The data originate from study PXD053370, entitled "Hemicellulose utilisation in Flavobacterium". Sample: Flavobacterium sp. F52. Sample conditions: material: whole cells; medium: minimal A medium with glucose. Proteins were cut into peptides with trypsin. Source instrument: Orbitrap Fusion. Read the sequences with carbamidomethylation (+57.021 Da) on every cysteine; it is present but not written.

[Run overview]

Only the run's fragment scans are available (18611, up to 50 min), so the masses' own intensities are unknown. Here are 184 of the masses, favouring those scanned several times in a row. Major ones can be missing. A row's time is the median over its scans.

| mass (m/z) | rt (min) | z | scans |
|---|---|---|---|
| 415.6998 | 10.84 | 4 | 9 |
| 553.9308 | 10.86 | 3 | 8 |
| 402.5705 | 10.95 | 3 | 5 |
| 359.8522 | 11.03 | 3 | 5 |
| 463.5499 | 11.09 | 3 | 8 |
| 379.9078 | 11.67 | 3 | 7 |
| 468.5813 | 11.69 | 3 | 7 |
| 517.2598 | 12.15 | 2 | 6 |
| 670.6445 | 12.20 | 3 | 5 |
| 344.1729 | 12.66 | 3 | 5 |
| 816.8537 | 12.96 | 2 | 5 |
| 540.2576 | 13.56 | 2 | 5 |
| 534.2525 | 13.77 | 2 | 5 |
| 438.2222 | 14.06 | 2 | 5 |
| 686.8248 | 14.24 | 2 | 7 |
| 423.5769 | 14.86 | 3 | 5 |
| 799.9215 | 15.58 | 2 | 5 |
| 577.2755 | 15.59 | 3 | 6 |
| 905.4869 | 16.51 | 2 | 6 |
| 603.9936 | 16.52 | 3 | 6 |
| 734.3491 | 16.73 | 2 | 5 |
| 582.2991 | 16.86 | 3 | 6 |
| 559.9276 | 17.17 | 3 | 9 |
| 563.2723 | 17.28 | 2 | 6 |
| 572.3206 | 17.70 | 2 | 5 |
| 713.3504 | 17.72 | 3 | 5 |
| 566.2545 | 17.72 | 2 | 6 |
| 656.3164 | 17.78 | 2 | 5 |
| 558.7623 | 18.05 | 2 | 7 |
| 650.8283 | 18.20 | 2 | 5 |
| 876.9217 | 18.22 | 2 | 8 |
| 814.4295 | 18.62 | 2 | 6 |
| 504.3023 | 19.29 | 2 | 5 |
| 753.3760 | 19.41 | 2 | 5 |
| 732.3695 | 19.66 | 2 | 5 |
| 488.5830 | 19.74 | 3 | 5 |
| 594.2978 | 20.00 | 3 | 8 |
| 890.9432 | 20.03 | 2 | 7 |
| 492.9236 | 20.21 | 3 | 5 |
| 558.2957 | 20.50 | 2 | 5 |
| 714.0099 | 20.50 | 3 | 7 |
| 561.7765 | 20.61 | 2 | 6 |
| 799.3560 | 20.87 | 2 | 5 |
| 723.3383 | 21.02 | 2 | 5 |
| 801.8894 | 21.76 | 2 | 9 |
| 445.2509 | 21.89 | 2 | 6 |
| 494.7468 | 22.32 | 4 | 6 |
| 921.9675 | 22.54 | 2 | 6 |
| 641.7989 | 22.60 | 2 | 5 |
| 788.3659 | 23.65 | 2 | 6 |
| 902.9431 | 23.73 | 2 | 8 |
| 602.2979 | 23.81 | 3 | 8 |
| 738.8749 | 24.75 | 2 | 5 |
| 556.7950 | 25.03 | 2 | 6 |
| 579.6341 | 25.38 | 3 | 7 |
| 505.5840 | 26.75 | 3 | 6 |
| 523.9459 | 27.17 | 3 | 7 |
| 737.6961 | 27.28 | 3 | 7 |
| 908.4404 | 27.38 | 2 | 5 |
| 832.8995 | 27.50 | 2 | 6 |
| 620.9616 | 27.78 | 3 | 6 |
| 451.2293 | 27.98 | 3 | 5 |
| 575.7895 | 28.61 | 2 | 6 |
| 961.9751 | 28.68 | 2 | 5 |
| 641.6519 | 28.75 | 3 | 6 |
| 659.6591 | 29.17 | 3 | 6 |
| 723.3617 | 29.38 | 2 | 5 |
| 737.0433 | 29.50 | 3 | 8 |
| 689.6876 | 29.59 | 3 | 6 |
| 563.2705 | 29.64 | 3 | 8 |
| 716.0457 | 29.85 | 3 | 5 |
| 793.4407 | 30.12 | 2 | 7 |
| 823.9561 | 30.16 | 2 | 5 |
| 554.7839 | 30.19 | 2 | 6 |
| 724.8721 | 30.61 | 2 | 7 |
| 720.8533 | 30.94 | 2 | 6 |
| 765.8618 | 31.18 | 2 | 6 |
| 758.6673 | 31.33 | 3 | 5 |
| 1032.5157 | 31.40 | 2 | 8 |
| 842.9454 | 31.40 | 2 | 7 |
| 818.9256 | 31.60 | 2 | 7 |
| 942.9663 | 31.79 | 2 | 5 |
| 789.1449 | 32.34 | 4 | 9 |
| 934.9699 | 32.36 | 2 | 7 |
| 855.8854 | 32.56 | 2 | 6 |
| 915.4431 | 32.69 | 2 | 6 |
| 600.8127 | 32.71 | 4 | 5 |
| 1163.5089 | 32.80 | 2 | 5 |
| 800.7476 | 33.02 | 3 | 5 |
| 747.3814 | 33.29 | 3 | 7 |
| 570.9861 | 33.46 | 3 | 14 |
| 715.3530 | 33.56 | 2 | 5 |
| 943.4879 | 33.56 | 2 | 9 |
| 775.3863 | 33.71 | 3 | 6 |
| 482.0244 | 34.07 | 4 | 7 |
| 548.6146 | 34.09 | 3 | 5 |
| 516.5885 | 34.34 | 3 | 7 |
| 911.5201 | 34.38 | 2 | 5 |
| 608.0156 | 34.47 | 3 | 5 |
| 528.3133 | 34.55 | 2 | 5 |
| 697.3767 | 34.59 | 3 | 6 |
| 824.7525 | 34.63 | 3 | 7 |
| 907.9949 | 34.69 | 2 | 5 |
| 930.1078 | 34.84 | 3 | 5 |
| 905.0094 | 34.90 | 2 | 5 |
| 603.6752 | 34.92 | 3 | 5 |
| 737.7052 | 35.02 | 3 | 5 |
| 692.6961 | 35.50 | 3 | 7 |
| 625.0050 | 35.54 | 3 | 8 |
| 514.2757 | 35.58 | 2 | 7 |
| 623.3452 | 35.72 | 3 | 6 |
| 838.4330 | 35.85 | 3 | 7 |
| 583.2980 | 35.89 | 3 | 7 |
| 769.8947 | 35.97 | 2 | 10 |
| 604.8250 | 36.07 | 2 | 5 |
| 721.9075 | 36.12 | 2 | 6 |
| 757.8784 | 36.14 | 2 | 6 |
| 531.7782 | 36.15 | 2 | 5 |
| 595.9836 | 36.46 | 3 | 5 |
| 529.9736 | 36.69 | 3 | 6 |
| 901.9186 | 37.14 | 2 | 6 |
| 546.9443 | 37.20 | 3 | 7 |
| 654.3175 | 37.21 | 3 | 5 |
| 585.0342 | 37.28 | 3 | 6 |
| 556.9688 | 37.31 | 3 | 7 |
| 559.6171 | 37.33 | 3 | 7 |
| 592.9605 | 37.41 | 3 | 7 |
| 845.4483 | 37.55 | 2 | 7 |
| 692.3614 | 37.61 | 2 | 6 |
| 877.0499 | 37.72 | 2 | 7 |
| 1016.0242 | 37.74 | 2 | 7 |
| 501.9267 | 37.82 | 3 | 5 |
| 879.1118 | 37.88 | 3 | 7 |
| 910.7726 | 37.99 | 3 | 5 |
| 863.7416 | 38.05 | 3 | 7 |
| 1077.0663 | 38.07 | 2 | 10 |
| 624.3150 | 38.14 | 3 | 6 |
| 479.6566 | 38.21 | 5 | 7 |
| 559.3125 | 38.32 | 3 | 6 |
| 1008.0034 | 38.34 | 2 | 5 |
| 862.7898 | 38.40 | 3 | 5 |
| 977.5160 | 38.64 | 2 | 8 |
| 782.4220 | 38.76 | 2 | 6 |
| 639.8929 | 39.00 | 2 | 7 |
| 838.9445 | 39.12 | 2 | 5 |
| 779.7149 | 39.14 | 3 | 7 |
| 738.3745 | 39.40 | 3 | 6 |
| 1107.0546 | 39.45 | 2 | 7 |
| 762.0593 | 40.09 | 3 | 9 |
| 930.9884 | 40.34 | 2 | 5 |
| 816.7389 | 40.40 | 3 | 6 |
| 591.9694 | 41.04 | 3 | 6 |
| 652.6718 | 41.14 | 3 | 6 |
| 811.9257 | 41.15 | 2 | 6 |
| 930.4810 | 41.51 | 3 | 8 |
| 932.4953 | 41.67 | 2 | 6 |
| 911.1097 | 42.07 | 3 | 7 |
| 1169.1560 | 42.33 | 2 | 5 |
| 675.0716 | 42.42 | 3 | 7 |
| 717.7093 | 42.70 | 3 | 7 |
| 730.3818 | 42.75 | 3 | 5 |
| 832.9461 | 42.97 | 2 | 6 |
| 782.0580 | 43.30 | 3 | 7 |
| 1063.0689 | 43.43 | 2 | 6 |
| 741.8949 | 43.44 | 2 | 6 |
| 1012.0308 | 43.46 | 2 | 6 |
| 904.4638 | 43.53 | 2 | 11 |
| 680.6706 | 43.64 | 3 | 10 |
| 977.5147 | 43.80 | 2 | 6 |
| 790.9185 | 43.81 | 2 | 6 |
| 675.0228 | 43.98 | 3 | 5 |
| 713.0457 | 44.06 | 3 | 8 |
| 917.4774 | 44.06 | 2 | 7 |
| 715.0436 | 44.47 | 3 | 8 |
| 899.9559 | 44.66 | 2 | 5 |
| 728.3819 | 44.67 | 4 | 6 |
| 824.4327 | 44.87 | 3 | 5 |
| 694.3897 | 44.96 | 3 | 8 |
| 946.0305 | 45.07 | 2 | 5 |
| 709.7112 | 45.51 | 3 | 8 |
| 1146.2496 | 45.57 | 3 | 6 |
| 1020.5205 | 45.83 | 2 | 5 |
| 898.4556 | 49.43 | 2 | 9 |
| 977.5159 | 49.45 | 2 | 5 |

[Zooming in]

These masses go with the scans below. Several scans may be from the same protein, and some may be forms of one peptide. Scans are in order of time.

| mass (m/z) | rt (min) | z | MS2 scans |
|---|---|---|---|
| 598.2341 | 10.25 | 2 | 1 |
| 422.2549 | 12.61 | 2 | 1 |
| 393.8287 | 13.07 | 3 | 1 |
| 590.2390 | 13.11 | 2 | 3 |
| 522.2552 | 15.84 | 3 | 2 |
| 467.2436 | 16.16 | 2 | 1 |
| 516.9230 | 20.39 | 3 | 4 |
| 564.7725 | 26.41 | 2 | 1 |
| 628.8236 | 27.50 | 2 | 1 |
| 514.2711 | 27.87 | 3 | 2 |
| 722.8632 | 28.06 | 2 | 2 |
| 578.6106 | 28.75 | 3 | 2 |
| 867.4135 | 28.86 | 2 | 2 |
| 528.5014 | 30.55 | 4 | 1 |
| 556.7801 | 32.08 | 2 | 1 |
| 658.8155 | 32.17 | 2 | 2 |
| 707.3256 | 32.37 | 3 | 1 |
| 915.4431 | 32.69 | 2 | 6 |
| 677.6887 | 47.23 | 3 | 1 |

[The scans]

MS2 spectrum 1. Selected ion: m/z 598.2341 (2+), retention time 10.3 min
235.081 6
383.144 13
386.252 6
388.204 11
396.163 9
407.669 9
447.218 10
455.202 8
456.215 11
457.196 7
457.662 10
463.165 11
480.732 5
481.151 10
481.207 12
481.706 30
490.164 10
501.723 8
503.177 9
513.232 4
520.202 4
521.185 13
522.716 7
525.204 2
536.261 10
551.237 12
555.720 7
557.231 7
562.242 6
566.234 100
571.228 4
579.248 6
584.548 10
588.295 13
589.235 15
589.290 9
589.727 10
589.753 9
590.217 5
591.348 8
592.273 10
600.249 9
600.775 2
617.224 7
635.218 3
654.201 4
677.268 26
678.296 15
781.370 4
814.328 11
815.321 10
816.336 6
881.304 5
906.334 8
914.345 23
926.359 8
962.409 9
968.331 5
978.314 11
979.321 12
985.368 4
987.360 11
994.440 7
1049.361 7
Peptide candidates:
1. SM(ox)FHDDNDAK (confidence 99%)
Fragment assignments:
- y7++, 407.669
- y4+, 447.218
- b4-CH4SO+, 455.202
- b8-NH3++, 481.151
- y8++, 481.207
- y5+, 562.242
- prec-CH4SO++, 566.234
- prec-H2O++, 589.235
- prec-NH3++, 589.727
- y6+, 677.268
- y7+, 814.328
- b8+, 978.314
- b8+ isotope, 979.321
- b9+, 1049.361

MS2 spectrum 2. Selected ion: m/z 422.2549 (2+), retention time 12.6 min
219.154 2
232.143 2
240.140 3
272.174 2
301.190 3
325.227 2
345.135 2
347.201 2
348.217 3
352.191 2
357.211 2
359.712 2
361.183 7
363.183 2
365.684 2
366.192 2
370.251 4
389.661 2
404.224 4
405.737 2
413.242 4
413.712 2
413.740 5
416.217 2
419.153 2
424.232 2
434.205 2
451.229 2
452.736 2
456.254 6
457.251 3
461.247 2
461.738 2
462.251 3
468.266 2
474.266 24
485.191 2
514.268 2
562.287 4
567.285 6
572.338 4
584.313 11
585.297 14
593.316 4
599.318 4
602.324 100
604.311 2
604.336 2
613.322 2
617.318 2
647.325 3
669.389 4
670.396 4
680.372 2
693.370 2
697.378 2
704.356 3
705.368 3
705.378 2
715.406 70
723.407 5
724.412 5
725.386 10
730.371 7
Peptide candidates:
1. KIQIEGR (confidence 99%)
Fragment assignments:
- y2+, 232.143
- y3+, 361.183
- b3+, 370.251
- prec-NH3++, 413.740
- y4-H2O+, 456.254
- y4+, 474.266
- y5-H2O+, 584.313
- y5-NH3+, 585.297
- y5+, 602.324
- b6+, 669.389
- y6+, 715.406

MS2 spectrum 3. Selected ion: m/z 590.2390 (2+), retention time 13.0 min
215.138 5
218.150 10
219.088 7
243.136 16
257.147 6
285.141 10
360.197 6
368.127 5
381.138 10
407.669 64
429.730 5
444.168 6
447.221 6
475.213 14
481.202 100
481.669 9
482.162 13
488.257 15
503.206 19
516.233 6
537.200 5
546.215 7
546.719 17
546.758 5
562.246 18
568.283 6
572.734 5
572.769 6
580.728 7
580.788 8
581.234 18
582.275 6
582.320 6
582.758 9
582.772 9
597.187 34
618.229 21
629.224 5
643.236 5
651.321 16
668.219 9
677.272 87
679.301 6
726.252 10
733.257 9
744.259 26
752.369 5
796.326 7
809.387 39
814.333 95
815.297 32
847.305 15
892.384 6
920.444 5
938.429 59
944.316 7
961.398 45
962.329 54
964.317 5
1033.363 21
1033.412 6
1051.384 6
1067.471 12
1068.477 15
Against scan 1, the neutral mass is about 15.99 Da lighter. The peaks in common include that scan's y4+, y5+, y6+, y7+, y7++ and y8++. Shifted by that mass: scan 1's b8+ to 962.329, b9+ to 1033.363.
Peptide candidates:
1. SMFHDDNDAK (confidence 99%)
Fragment assignments:
- y2+, 218.150
- y7++, 407.669
- y4+, 447.221
- a4+, 475.213
- y8++, 481.202
- b8++, 481.669
- internal HDDN, 482.162
- b4+, 503.206
- y9++, 546.719
- y5+, 562.246
- prec-H2O++, 581.234
- b5+, 618.229
- y6+, 677.272
- b6+, 733.257
- y7-H2O+, 796.326
- y7+, 814.333
- b7+, 847.305
- b8-H2O+, 944.316
- y8+, 961.398
- b8+, 962.329
- b9+, 1033.363

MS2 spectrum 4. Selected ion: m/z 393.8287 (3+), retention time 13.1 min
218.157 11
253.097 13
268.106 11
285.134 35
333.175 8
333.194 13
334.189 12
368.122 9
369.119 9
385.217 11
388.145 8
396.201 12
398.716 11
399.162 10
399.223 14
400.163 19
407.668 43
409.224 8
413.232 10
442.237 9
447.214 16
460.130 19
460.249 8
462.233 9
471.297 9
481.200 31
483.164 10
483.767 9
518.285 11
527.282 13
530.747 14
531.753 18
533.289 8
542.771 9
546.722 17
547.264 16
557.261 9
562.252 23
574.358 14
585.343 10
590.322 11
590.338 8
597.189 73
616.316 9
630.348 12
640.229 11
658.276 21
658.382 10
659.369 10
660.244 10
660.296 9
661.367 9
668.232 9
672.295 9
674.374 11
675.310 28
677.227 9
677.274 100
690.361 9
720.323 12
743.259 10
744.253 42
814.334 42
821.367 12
Same neutral mass as scan 3, in a different charge state and at about the same time. Shared peaks include that scan's y4+, y5+, y6+, y7+, y7++, y8++ and y9++.
Peptide candidates:
1. SMFHDDNDAK (confidence 99%)
Fragment assignments:
- y3+, 333.175
- prec-NH3+++, 388.145
- y7-NH3++, 399.162
- internal FHD, 400.163
- y7++, 407.668
- y4+, 447.214
- internal DDND, 460.130
- y8++, 481.200
- y9++, 546.722
- y5+, 562.252
- y6-NH3+, 660.244
- y6+, 677.274
- y7+, 814.334

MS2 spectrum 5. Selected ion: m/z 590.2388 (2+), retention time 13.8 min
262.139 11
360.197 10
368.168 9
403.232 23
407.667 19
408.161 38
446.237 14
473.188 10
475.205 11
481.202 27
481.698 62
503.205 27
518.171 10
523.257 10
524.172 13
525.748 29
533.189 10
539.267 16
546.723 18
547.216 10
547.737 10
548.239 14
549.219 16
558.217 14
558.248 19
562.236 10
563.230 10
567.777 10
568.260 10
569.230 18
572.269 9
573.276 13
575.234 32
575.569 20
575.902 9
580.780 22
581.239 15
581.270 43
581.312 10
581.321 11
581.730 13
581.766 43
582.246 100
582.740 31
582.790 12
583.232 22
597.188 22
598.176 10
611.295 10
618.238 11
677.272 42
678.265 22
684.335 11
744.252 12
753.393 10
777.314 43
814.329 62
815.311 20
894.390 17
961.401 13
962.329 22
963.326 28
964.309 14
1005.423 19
Same precursor as scan 3. The peaks in common include scan 3's b5+, b8+, y6+, y7+, y7++, y8+, y8++ and y9++.
Peptide candidates:
1. SMFHDDNDAK (confidence 99%)
Fragment assignments:
- y7++, 407.667
- y8++, 481.202
- b4+, 503.205
- y9++, 546.723
- prec-H2O++, 581.239
- prec-NH3++, 581.730
- b5+, 618.238
- y6+, 677.272
- y7+, 814.329
- y8+, 961.401
- b8+, 962.329
Another precursor seems to contribute: ERFDNDVER (2+, m/z 590.27): y3+ 403.232, b6+ 777.314, y7+ 894.390, b8+ 1005.423

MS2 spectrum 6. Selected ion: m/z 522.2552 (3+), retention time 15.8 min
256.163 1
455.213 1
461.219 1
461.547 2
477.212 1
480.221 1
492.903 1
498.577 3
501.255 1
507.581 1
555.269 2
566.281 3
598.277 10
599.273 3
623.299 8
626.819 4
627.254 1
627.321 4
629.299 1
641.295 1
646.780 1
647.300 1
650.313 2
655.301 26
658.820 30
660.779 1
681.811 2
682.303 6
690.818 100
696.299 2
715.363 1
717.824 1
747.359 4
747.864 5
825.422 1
Peptide candidates:
1. ALANSRPDLM(ox)M(ox)TGR (confidence 99%)
Fragment assignments:
- b3+, 256.163
- y4+, 480.221
- y13+++, 498.577
- y10-CH4SO++, 566.281
- y10++, 598.277
- y11-CH4SO++, 623.299
- y5+, 627.254
- y11-NH3++, 646.780
- y11++, 655.301
- y12-CH4SO++, 658.820
- y12-H2O++, 681.811
- y12-NH3++, 682.303
- y12++, 690.818
- y13-CH4SO++, 715.363
- y13++, 747.359
- y13++ isotope, 747.864
- b8+, 825.422

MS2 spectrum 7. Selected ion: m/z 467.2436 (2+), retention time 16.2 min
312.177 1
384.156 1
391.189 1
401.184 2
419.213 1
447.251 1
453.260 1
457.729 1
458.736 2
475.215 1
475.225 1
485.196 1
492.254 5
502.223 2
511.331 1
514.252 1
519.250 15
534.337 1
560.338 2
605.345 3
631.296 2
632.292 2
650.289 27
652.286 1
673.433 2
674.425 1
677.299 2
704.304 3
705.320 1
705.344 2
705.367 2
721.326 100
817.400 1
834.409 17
Peptide candidates:
1. VLAMTNER (confidence 99%)
Fragment assignments:
- y3-NH3+, 401.184
- prec-NH3++, 458.736
- y4-NH3+, 502.223
- y4+, 519.250
- y5-H2O+, 632.292
- y5+, 650.289
- y6-NH3+, 704.304
- y6+, 721.326
- y7-NH3+, 817.400
- y7+, 834.409

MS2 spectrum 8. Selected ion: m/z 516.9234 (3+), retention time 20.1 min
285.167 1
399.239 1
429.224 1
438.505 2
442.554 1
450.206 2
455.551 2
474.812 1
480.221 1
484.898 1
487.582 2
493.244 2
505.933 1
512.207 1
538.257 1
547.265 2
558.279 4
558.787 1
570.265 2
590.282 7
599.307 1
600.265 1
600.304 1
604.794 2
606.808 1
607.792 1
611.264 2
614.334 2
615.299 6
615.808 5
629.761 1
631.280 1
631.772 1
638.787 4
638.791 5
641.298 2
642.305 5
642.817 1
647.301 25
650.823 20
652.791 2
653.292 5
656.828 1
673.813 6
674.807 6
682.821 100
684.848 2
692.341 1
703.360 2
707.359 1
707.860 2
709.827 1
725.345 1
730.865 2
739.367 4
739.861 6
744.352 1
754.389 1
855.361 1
Compared with scan 6, the neutral mass is about 16.00 Da lighter. The peaks in common include that scan's y4+. Shifted by that mass, divided by the ion's charge: scan 6's y5+ to 611.264, y10++ to 590.282, y11++ to 647.301, y12++ to 682.821, y13++ to 739.367.
Peptide candidates:
1. ALANSRPDLMM(ox)TGR (confidence 80%)
2. ALANSRPDLM(ox)MTGR (confidence 10%)
Fragment assignments, taking the likeliest candidate:
- y12+++, 455.551
- y4+, 480.221
- y13+++, 493.244
- y9-NH3++, 538.257
- y5-CH4SO+, 547.265
- y10-CH4SO++, 558.279
- y10++, 590.282
- y5+, 611.264
- y11-NH3++, 638.791
- y11++, 647.301
- y12-CH4SO++, 650.823
- y12-H2O++, 673.813
- y12++, 682.821
- y13-CH4SO++, 707.359
- y13-CH4SO++ isotope, 707.860
- y13++, 739.367

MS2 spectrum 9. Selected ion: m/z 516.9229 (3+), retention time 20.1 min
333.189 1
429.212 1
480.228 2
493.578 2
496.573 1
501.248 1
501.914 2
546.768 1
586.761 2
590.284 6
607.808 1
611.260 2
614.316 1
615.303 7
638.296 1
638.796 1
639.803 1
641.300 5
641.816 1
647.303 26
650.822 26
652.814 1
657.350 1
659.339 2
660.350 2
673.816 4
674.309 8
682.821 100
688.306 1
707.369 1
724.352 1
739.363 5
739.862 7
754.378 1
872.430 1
Against scan 6, this peptide measures about 16.00 Da lighter. The peaks in common include scan 6's y4+. Shifted by that mass, divided by the ion's charge: that scan's y5+ to 611.260, y10++ to 590.284, y11++ to 647.303, y12++ to 682.821, y13++ to 739.363.
Peptide candidates:
1. ALANSRPDLMM(ox)TGR (confidence 85%)
2. ALANSRPDLM(ox)MTGR (confidence 15%)
Fragment assignments, taking the likeliest candidate:
- y3+, 333.189
- y4+, 480.228
- y9++, 546.768
- y10++, 590.284
- y5+, 611.260
- y11-CH4SO++, 615.303
- y11-H2O++, 638.296
- y11-NH3++, 638.796
- y11++, 647.303
- y12-CH4SO++, 650.822
- y6-CH4SO+, 660.350
- y12-H2O++, 673.816
- y12-NH3++, 674.309
- y12++, 682.821
- y13-CH4SO++, 707.369
- y6+, 724.352
- y13++, 739.363
- y13++ isotope, 739.862
- y8-CH4SO+, 872.430

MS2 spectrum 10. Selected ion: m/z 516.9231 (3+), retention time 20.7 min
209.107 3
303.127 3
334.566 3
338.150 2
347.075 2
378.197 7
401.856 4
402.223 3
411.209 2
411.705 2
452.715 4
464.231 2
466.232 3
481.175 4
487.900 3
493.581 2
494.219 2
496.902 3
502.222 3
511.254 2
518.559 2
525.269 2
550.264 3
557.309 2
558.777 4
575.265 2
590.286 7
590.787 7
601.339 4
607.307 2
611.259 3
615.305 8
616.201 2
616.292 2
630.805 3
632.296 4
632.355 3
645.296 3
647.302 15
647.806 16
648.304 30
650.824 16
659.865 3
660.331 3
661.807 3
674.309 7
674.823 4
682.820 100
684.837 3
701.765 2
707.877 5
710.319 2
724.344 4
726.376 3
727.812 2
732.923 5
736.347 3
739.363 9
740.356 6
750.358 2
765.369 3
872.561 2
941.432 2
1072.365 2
The same precursor as scan 9. A modification may sit on another residue here, which would move the fragments between the two sites. Shared peaks include that scan's y5+, y6+, y10++, y11++, y12++ and y13++.
Peptide candidates:
1. ALANSRPDLM(ox)MTGR (confidence 85%)
2. ALANSRPDLMM(ox)TGR (confidence 15%)
Fragment assignments, taking the likeliest candidate:
- y10++, 590.286
- y10++ isotope, 590.787
- y5+, 611.259
- y11-CH4SO++, 615.305
- y11++, 647.302
- y11++ isotope, 647.806
- y12-CH4SO++, 650.824
- y12-NH3++, 674.309
- y12++, 682.820
- y6+, 724.344
- y13++, 739.363

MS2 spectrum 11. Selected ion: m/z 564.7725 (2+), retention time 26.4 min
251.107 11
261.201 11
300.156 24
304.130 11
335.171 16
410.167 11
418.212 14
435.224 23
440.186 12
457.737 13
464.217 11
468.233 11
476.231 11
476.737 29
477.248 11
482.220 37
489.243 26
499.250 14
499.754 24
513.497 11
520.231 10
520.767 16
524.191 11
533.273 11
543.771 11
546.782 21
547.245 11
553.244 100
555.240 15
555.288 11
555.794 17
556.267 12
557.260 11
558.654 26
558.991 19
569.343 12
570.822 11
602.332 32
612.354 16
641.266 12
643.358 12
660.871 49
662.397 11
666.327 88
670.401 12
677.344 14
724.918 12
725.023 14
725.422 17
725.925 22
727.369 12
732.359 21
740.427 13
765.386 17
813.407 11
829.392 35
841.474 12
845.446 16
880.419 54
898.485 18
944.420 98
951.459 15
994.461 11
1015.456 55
Peptide candidates:
1. IADYIAM(ox)GMK (confidence 45%)
2. LADYIAM(ox)GMK (confidence 45%)
Fragment assignments, taking the likeliest candidate:
- b3+, 300.156
- y3+, 335.171
- y4-CH4SO+, 418.212
- y4+, 482.220
- y5+, 553.244
- prec-NH3++, 556.267
- y6-CH4SO+, 602.332
- y6+, 666.327
- y7+, 829.392
- y8-CH4SO+, 880.419
- y8+, 944.420
- y9-CH4SO+, 951.459
- y9+, 1015.456

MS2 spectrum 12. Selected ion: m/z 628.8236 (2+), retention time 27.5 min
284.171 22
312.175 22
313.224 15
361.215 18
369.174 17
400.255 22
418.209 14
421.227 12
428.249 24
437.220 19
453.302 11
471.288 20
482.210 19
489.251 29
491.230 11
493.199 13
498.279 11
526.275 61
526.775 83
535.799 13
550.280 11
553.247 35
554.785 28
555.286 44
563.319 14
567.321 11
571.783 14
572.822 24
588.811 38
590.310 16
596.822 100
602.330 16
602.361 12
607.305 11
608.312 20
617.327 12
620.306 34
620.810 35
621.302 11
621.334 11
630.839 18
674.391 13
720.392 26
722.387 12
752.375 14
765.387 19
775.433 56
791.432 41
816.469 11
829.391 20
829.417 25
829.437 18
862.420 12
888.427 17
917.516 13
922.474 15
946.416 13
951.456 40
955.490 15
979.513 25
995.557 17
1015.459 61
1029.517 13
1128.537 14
Peptide candidates:
1. KIADYIAM(ox)GMK (confidence 40%)
2. KLADYIAM(ox)GMK (confidence 40%)
3. KIADYIAMGM(ox)K (confidence 15%)
Fragment assignments, taking the likeliest candidate:
- b3+, 313.224
- a4+, 400.255
- y4-CH4SO+, 418.209
- b4+, 428.249
- y4+, 482.210
- y5-CH4SO+, 489.251
- y5+, 553.247
- prec-CH4SO++, 596.822
- y6-CH4SO+, 602.330
- prec-NH3++, 620.306
- prec-NH3++ isotope, 620.810
- b7+, 775.433
- y7+, 829.391
- b8+, 922.474
- y9-CH4SO+, 951.456
- y9+, 1015.459
- y10+, 1128.537

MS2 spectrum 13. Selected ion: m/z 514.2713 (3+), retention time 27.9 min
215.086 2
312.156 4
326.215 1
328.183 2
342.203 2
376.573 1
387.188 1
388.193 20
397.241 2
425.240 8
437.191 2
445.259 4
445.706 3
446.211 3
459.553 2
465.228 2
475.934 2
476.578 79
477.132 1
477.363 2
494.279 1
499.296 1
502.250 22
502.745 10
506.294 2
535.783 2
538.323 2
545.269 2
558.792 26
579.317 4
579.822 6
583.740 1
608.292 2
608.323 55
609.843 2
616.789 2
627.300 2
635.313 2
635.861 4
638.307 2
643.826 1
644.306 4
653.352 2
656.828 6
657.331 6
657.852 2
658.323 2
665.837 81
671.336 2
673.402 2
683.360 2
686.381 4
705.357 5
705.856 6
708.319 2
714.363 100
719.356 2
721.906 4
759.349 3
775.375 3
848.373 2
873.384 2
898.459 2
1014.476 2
Peptide candidates:
1. IPDVLLDNTDRNR (confidence 99%)
Fragment assignments:
- internal PDV, 312.156
- internal DVL, 328.183
- internal LLD, 342.203
- y6++, 388.193
- a4+, 397.241
- b4+, 425.240
- y7-NH3++, 437.191
- y3+, 445.259
- y7++, 445.706
- y7++ isotope, 446.211
- y12+++, 476.578
- y8++, 502.250
- b5+, 538.323
- y9++, 558.792
- y10++, 608.323
- y5-NH3+, 644.306
- internal PDVLLD, 653.352
- y11-H2O++, 656.828
- y11-NH3++, 657.331
- y11++, 665.837
- y12-H2O++, 705.357
- y12-NH3++, 705.856
- y12++, 714.363
- y6+, 775.375
- y7-NH3+, 873.384

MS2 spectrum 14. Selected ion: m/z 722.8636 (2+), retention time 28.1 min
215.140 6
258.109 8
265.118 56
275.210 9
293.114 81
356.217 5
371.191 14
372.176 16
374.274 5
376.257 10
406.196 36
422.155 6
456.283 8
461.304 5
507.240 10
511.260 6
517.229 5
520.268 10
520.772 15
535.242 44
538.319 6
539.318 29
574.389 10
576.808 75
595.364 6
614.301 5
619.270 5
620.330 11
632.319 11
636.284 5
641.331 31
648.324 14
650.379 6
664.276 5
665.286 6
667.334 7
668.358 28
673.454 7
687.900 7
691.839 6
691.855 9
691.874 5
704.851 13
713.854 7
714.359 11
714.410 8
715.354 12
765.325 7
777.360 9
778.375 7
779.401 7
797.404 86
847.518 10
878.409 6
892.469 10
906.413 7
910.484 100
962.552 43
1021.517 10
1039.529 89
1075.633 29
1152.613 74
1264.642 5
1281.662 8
Peptide candidates:
1. YEIELEEYTKK (confidence 99%)
Fragment assignments:
- a2+, 265.118
- y2+, 275.210
- b2+, 293.114
- internal IEL, 356.217
- internal EIE, 372.176
- y3+, 376.257
- b3+, 406.196
- internal EEY, 422.155
- y8-H2O++, 511.260
- b4-H2O+, 517.229
- y8++, 520.268
- b4+, 535.242
- y4+, 539.318
- y9++, 576.808
- a5+, 620.330
- y10-H2O++, 632.319
- y10++, 641.331
- b5+, 648.324
- y5+, 668.358
- prec-H2O++, 713.854
- prec-NH3++, 714.359
- b6+, 777.360
- y6-H2O+, 779.401
- y6+, 797.404
- a7+, 878.409
- y7-H2O+, 892.469
- b7+, 906.413
- y7+, 910.484
- y8-H2O+, 1021.517
- y8+, 1039.529
- y9+, 1152.613
- y10-NH3+, 1264.642
- y10+, 1281.662

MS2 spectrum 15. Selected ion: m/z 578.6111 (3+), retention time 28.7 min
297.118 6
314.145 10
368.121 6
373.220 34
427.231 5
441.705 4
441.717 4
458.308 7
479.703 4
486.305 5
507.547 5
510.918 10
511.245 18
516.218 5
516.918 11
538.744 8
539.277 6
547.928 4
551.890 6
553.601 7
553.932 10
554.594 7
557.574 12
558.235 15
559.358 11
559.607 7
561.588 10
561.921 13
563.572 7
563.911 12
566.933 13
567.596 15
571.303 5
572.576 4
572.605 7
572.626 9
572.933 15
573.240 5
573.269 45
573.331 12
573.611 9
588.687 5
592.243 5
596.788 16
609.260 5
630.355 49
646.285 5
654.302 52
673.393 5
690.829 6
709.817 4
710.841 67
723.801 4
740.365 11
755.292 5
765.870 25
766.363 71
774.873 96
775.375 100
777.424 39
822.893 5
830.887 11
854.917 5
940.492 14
Peptide candidates:
1. GQQLDDHYFGSIPTR (confidence 99%)
Fragment assignments:
- b3-NH3+, 297.118
- b3+, 314.145
- internal DDH, 368.121
- y3+, 373.220
- b4+, 427.231
- y4+, 486.305
- y13+++, 516.918
- y9++, 539.277
- y14+++, 559.607
- prec-H2O+++, 572.605
- prec-NH3+++, 572.933
- y5+, 573.331
- y10++, 596.788
- y6+, 630.355
- y11++, 654.302
- y12++, 710.841
- y13-H2O++, 765.870
- y13-NH3++, 766.363
- y13++, 774.873
- y13++ isotope, 775.375
- y7+, 777.424
- y8+, 940.492

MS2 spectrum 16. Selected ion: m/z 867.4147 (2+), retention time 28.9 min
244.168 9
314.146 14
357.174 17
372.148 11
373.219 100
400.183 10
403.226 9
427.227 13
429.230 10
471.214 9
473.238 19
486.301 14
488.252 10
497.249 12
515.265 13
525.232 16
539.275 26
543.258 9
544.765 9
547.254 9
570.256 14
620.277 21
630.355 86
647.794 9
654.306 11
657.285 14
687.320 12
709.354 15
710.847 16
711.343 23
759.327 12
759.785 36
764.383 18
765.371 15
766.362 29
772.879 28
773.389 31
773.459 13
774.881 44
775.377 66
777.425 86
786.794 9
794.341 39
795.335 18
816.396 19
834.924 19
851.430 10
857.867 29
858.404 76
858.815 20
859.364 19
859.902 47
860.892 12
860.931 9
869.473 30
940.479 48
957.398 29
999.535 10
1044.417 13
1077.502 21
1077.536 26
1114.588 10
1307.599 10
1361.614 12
The same neutral mass as scan 15, in a different charge state and at about the same time. Recurring here: scan 15's y4+, y6+, y7+, y8+, y9++, y11++, y12++ and y13++.
Peptide candidates:
1. GQQLDDHYFGSIPTR (confidence 99%)
Fragment assignments:
- b3+, 314.146
- internal QLD, 357.174
- y3+, 373.219
- b4+, 427.227
- y4+, 486.301
- b5-NH3+, 525.232
- y9++, 539.275
- y6+, 630.355
- y11++, 654.306
- b6+, 657.285
- y12++, 710.847
- y12++ isotope, 711.343
- y13-NH3++, 766.362
- y13++, 774.881
- y13++ isotope, 775.377
- y7+, 777.425
- b7+, 794.341
- prec-H2O++, 858.404
- y8+, 940.479
- b8+, 957.398
- y9+, 1077.536
- y11+, 1307.599
- b12+, 1361.614

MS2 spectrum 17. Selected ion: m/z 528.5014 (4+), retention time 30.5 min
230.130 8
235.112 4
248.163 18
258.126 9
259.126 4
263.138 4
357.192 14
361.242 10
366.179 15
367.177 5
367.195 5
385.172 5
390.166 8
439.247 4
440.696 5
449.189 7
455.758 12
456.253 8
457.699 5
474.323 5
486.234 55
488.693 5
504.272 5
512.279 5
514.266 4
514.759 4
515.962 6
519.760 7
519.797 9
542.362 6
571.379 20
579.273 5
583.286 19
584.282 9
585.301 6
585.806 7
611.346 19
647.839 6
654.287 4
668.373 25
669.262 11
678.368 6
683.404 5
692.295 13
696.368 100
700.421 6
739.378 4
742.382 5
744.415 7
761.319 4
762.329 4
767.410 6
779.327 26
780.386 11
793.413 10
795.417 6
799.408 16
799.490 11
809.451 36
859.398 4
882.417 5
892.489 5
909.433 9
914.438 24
Peptide candidates:
1. VEHPDNSYAALDGMVEHVK (confidence 99%)
Fragment assignments:
- b3+, 366.179
- b7++, 390.166
- y4+, 512.279
- y9++, 514.266
- y11++, 585.301
- y11++ isotope, 585.806
- y5+, 611.346
- b6+, 692.295
- y6+, 742.382
- b7-H2O+, 761.319
- b7+, 779.327
- y7+, 799.408
- y8+, 914.438

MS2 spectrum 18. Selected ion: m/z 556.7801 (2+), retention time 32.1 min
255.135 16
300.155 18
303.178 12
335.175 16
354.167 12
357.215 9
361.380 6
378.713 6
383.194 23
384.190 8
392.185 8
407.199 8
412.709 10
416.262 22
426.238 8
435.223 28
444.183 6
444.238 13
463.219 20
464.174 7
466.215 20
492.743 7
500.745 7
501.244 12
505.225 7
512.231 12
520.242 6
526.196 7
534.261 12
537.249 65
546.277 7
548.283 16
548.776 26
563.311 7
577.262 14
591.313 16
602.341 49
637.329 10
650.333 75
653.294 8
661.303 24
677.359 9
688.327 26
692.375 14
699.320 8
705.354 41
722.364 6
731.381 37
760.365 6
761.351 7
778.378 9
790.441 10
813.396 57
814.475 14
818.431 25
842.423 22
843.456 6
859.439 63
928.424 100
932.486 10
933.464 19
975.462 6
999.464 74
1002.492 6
Peptide candidates:
1. IADYIAMGMK (confidence 45%)
2. LADYIAMGMK (confidence 45%)
Fragment assignments, taking the likeliest candidate:
- b3+, 300.155
- y3+, 335.175
- y7++, 407.199
- a4+, 435.223
- b4+, 463.219
- y4+, 466.215
- y5+, 537.249
- y6+, 650.333
- b7-H2O+, 760.365
- b7+, 778.378
- y7+, 813.396
- y8+, 928.424
- y9+, 999.464

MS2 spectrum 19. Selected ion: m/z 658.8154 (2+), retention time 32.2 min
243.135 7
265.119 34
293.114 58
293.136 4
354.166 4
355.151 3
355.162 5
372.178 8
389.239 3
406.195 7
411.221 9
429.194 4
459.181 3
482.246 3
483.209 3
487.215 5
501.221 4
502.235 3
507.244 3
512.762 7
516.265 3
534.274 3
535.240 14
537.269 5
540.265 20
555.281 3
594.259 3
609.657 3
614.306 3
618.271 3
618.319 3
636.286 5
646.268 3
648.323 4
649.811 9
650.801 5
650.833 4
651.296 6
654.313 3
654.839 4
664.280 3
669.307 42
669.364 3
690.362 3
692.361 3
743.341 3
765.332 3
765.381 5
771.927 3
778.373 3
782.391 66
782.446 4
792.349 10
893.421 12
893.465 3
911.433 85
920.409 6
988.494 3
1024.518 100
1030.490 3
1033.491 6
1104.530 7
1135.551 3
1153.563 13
Relative to scan 14, the neutral mass is about 128.10 Da lighter. The peaks in common include that scan's b2+, b3+, b4+ and b5+. Shifted by that mass: that scan's y4+ to 411.221 (y3+ here), y5+ to 540.265 (y4+ here), y6+ to 669.307 (y5+ here), y7+ to 782.391 (y6+ here), y8+ to 911.433 (y7+ here).
Peptide candidates:
1. YEIELEEYTK (confidence 99%)
Fragment assignments:
- internal EI, 243.135
- a2+, 265.119
- b2+, 293.114
- internal EIE-H2O, 354.166
- internal EIE, 372.178
- b3+, 406.195
- y3+, 411.221
- internal ELEE, 501.221
- a4+, 507.244
- y8++, 512.762
- b4+, 535.240
- y4+, 540.265
- b5+, 648.323
- prec-H2O++, 649.811
- y5-H2O+, 651.296
- y5+, 669.307
- y6+, 782.391
- y7-H2O+, 893.421
- y7+, 911.433
- y8+, 1024.518
- y9-H2O+, 1135.551
- y9+, 1153.563

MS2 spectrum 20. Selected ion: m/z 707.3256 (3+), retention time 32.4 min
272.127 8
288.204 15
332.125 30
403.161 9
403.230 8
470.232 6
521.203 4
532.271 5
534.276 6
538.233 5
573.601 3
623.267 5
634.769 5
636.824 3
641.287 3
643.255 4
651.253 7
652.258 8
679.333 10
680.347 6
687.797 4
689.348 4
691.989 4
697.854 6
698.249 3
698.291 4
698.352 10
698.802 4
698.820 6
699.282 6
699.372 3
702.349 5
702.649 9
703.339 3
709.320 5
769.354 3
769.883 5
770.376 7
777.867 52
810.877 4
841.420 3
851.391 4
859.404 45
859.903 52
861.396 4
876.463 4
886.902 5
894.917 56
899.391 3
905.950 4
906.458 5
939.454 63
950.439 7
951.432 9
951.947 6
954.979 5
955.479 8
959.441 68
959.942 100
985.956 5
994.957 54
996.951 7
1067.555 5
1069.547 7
Peptide candidates:
1. MAEAYCNNVKPYFEDIR (confidence 99%)
Fragment assignments:
- y2+, 288.204
- b3+, 332.125
- b4+, 403.161
- y3+, 403.230
- y7++, 470.232
- y4+, 532.271
- y8++, 534.276
- internal PYFED, 652.258
- y5+, 679.333
- y11-NH3++, 689.348
- y11++, 697.854
- y11++ isotope, 698.352
- y12-NH3++, 769.354
- y12++, 777.867
- y13++, 859.404
- y13++ isotope, 859.903
- y14++, 894.917
- y7+, 939.454
- y15-H2O++, 950.439
- y15++, 959.441
- y15++ isotope, 959.942
- y16-H2O++, 985.956
- y16++, 994.957
- y8+, 1067.555

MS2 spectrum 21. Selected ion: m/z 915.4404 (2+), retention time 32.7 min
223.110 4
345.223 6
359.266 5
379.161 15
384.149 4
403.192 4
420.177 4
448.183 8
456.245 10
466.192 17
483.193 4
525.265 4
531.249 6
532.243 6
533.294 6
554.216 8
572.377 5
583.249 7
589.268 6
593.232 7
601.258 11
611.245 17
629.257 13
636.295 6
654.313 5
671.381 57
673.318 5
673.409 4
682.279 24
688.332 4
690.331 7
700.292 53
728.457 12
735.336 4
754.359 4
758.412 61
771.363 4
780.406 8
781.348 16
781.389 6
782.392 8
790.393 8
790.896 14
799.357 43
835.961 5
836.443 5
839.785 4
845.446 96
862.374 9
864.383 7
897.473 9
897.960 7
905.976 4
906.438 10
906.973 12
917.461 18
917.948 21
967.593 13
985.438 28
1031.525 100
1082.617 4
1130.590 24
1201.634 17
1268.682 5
Peptide candidates:
1. SYQSYAVWSSPTQVAR (confidence 99%)
Fragment assignments:
- a2+, 223.110
- y3+, 345.223
- b3+, 379.161
- b4-H2O+, 448.183
- b4+, 466.192
- a5+, 601.258
- b5-H2O+, 611.245
- b5+, 629.257
- y6+, 671.381
- b6-H2O+, 682.279
- b6+, 700.292
- y7+, 758.412
- a7+, 771.363
- b7-H2O+, 781.348
- y14-H2O++, 781.389
- y14++, 790.393
- y14++ isotope, 790.896
- b7+, 799.357
- y8+, 845.446
- prec-H2O++, 906.438
- b8+, 985.438
- y9+, 1031.525
- y10+, 1130.590
- y11+, 1201.634

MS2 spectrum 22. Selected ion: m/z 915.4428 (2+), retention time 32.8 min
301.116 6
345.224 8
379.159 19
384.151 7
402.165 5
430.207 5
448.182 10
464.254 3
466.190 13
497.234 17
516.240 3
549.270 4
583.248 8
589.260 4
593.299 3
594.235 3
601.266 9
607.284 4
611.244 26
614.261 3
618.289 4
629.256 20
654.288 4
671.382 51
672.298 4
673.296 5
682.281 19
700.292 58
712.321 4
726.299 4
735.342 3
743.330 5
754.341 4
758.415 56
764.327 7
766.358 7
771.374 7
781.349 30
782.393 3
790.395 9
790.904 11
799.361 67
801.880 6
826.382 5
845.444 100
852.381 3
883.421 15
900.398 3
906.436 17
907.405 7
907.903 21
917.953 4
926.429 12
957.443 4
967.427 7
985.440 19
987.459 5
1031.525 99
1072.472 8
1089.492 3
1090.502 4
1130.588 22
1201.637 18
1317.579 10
The same precursor as scan 21 and at about the same time. Shared peaks include scan 21's y3+, y6+, y7+, y8+, y9+, y10+, y11+ and y14++.
Peptide candidates:
1. SYQSYAVWSSPTQVAR (confidence 99%)
Fragment assignments:
- y3+, 345.224
- b3+, 379.159
- b4-H2O+, 448.182
- b4+, 466.190
- b5-H2O+, 611.244
- b5+, 629.256
- y6+, 671.382
- a6+, 672.298
- b6-H2O+, 682.281
- b6+, 700.292
- y7+, 758.415
- b7-H2O+, 781.349
- y14++, 790.395
- y14++ isotope, 790.904
- b7+, 799.361
- y8+, 845.444
- prec-H2O++, 906.436
- a8+, 957.443
- b8-H2O+, 967.427
- b8+, 985.440
- y9+, 1031.525
- b9+, 1072.472
- y10+, 1130.588
- y11+, 1201.637

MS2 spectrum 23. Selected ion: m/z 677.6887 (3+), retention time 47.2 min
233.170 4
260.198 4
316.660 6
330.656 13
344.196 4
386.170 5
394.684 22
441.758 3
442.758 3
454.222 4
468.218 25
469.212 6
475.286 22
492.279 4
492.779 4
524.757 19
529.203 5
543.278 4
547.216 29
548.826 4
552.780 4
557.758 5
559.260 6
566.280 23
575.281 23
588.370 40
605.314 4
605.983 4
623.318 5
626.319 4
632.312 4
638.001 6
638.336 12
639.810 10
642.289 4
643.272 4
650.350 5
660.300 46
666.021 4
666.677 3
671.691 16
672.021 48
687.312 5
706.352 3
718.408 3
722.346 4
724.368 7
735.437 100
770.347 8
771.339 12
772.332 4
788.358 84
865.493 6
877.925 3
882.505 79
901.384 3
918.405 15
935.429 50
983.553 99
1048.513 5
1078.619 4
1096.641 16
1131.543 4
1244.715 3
Peptide candidates:
1. TPM(ox)SNLQFLTFFINTIK (confidence 98%)
Fragment assignments:
- y2+, 260.198
- y7++, 441.758
- y4+, 475.286
- y8++, 492.279
- y8++ isotope, 492.779
- b5-H2O+, 529.203
- b5+, 547.216
- y9++, 548.826
- y5+, 588.370
- b6-H2O+, 642.289
- b6-NH3+, 643.272
- b6+, 660.300
- prec-H2O+++, 671.691
- prec-NH3+++, 672.021
- internal PM(ox)SNLQ, 687.312
- y6-NH3+, 718.408
- y6+, 735.437
- b7-H2O+, 770.347
- b7-NH3+, 771.339
- b7+, 788.358
- y7+, 882.505
- b8-NH3+, 918.405
- b8+, 935.429
- y8+, 983.553
- b9+, 1048.513
- y9-H2O+, 1078.619
- y9+, 1096.641
- b10-H2O+, 1131.543

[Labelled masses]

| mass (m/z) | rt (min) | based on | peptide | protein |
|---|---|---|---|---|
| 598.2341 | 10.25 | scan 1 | SM(ox)FHDDNDAK | Iron complex outermembrane recepter protein (A0ABY0LK09) |
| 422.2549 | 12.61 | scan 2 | KIQIEGR | glnA |
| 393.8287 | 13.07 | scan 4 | SMFHDDNDAK | Iron complex outermembrane recepter protein (A0ABY0LK09) |
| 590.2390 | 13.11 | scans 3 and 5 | SMFHDDNDAK | Iron complex outermembrane recepter protein (A0ABY0LK09) |
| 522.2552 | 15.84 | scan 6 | ALANSRPDLM(ox)M(ox)TGR | glnA |
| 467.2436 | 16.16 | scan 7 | VLAMTNER | glnA |
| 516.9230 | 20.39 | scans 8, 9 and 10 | ALANSRPDLM(ox)MTGR (site uncertain) | glnA |
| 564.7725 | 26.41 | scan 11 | IADYIAM(ox)GMK (I or L uncertain) | glnA |
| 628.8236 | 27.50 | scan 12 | KIADYIAM(ox)GMK (site uncertain) | glnA |
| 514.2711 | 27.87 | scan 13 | IPDVLLDNTDRNR | glnA |
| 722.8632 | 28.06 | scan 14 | YEIELEEYTKK | glnA |
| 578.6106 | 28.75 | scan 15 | GQQLDDHYFGSIPTR | glnA |
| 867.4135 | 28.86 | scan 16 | GQQLDDHYFGSIPTR | glnA |
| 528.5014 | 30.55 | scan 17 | VEHPDNSYAALDGMVEHVK | - |
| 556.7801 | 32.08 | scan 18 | IADYIAMGMK (I or L uncertain) | glnA |
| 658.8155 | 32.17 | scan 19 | YEIELEEYTK | glnA |
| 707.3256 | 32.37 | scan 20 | MAEAYCNNVKPYFEDIR | glnA |
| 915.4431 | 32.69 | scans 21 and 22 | SYQSYAVWSSPTQVAR | Iron complex outermembrane recepter protein (A0ABY0LK09) |
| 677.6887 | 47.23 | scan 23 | TPM(ox)SNLQFLTFFINTIK | glnA |

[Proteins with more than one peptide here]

- Scans 1, 3, 4, 5, 21 and 22: 2 peptides of Iron complex outermembrane recepter protein (SAMN02927916_1635, A0ABY0LK09, Flavobacterium anhuiense). These scans cover residues 356-365 and 399-414 of its 773 residues.
- Scans 2, 6, 7, 8, 9, 10, 11, 12, 13, 14, 15, 16, 18, 19, 20 and 23: 11 peptides of Glutamine synthetase (glnA, A0AAC9D0M9, Flavobacterium anhuiense). These scans cover residues 65-75, 224-237, 247-261, 361-377, 448-460, 590-606, 667-674 and 686-702 of its 729 residues.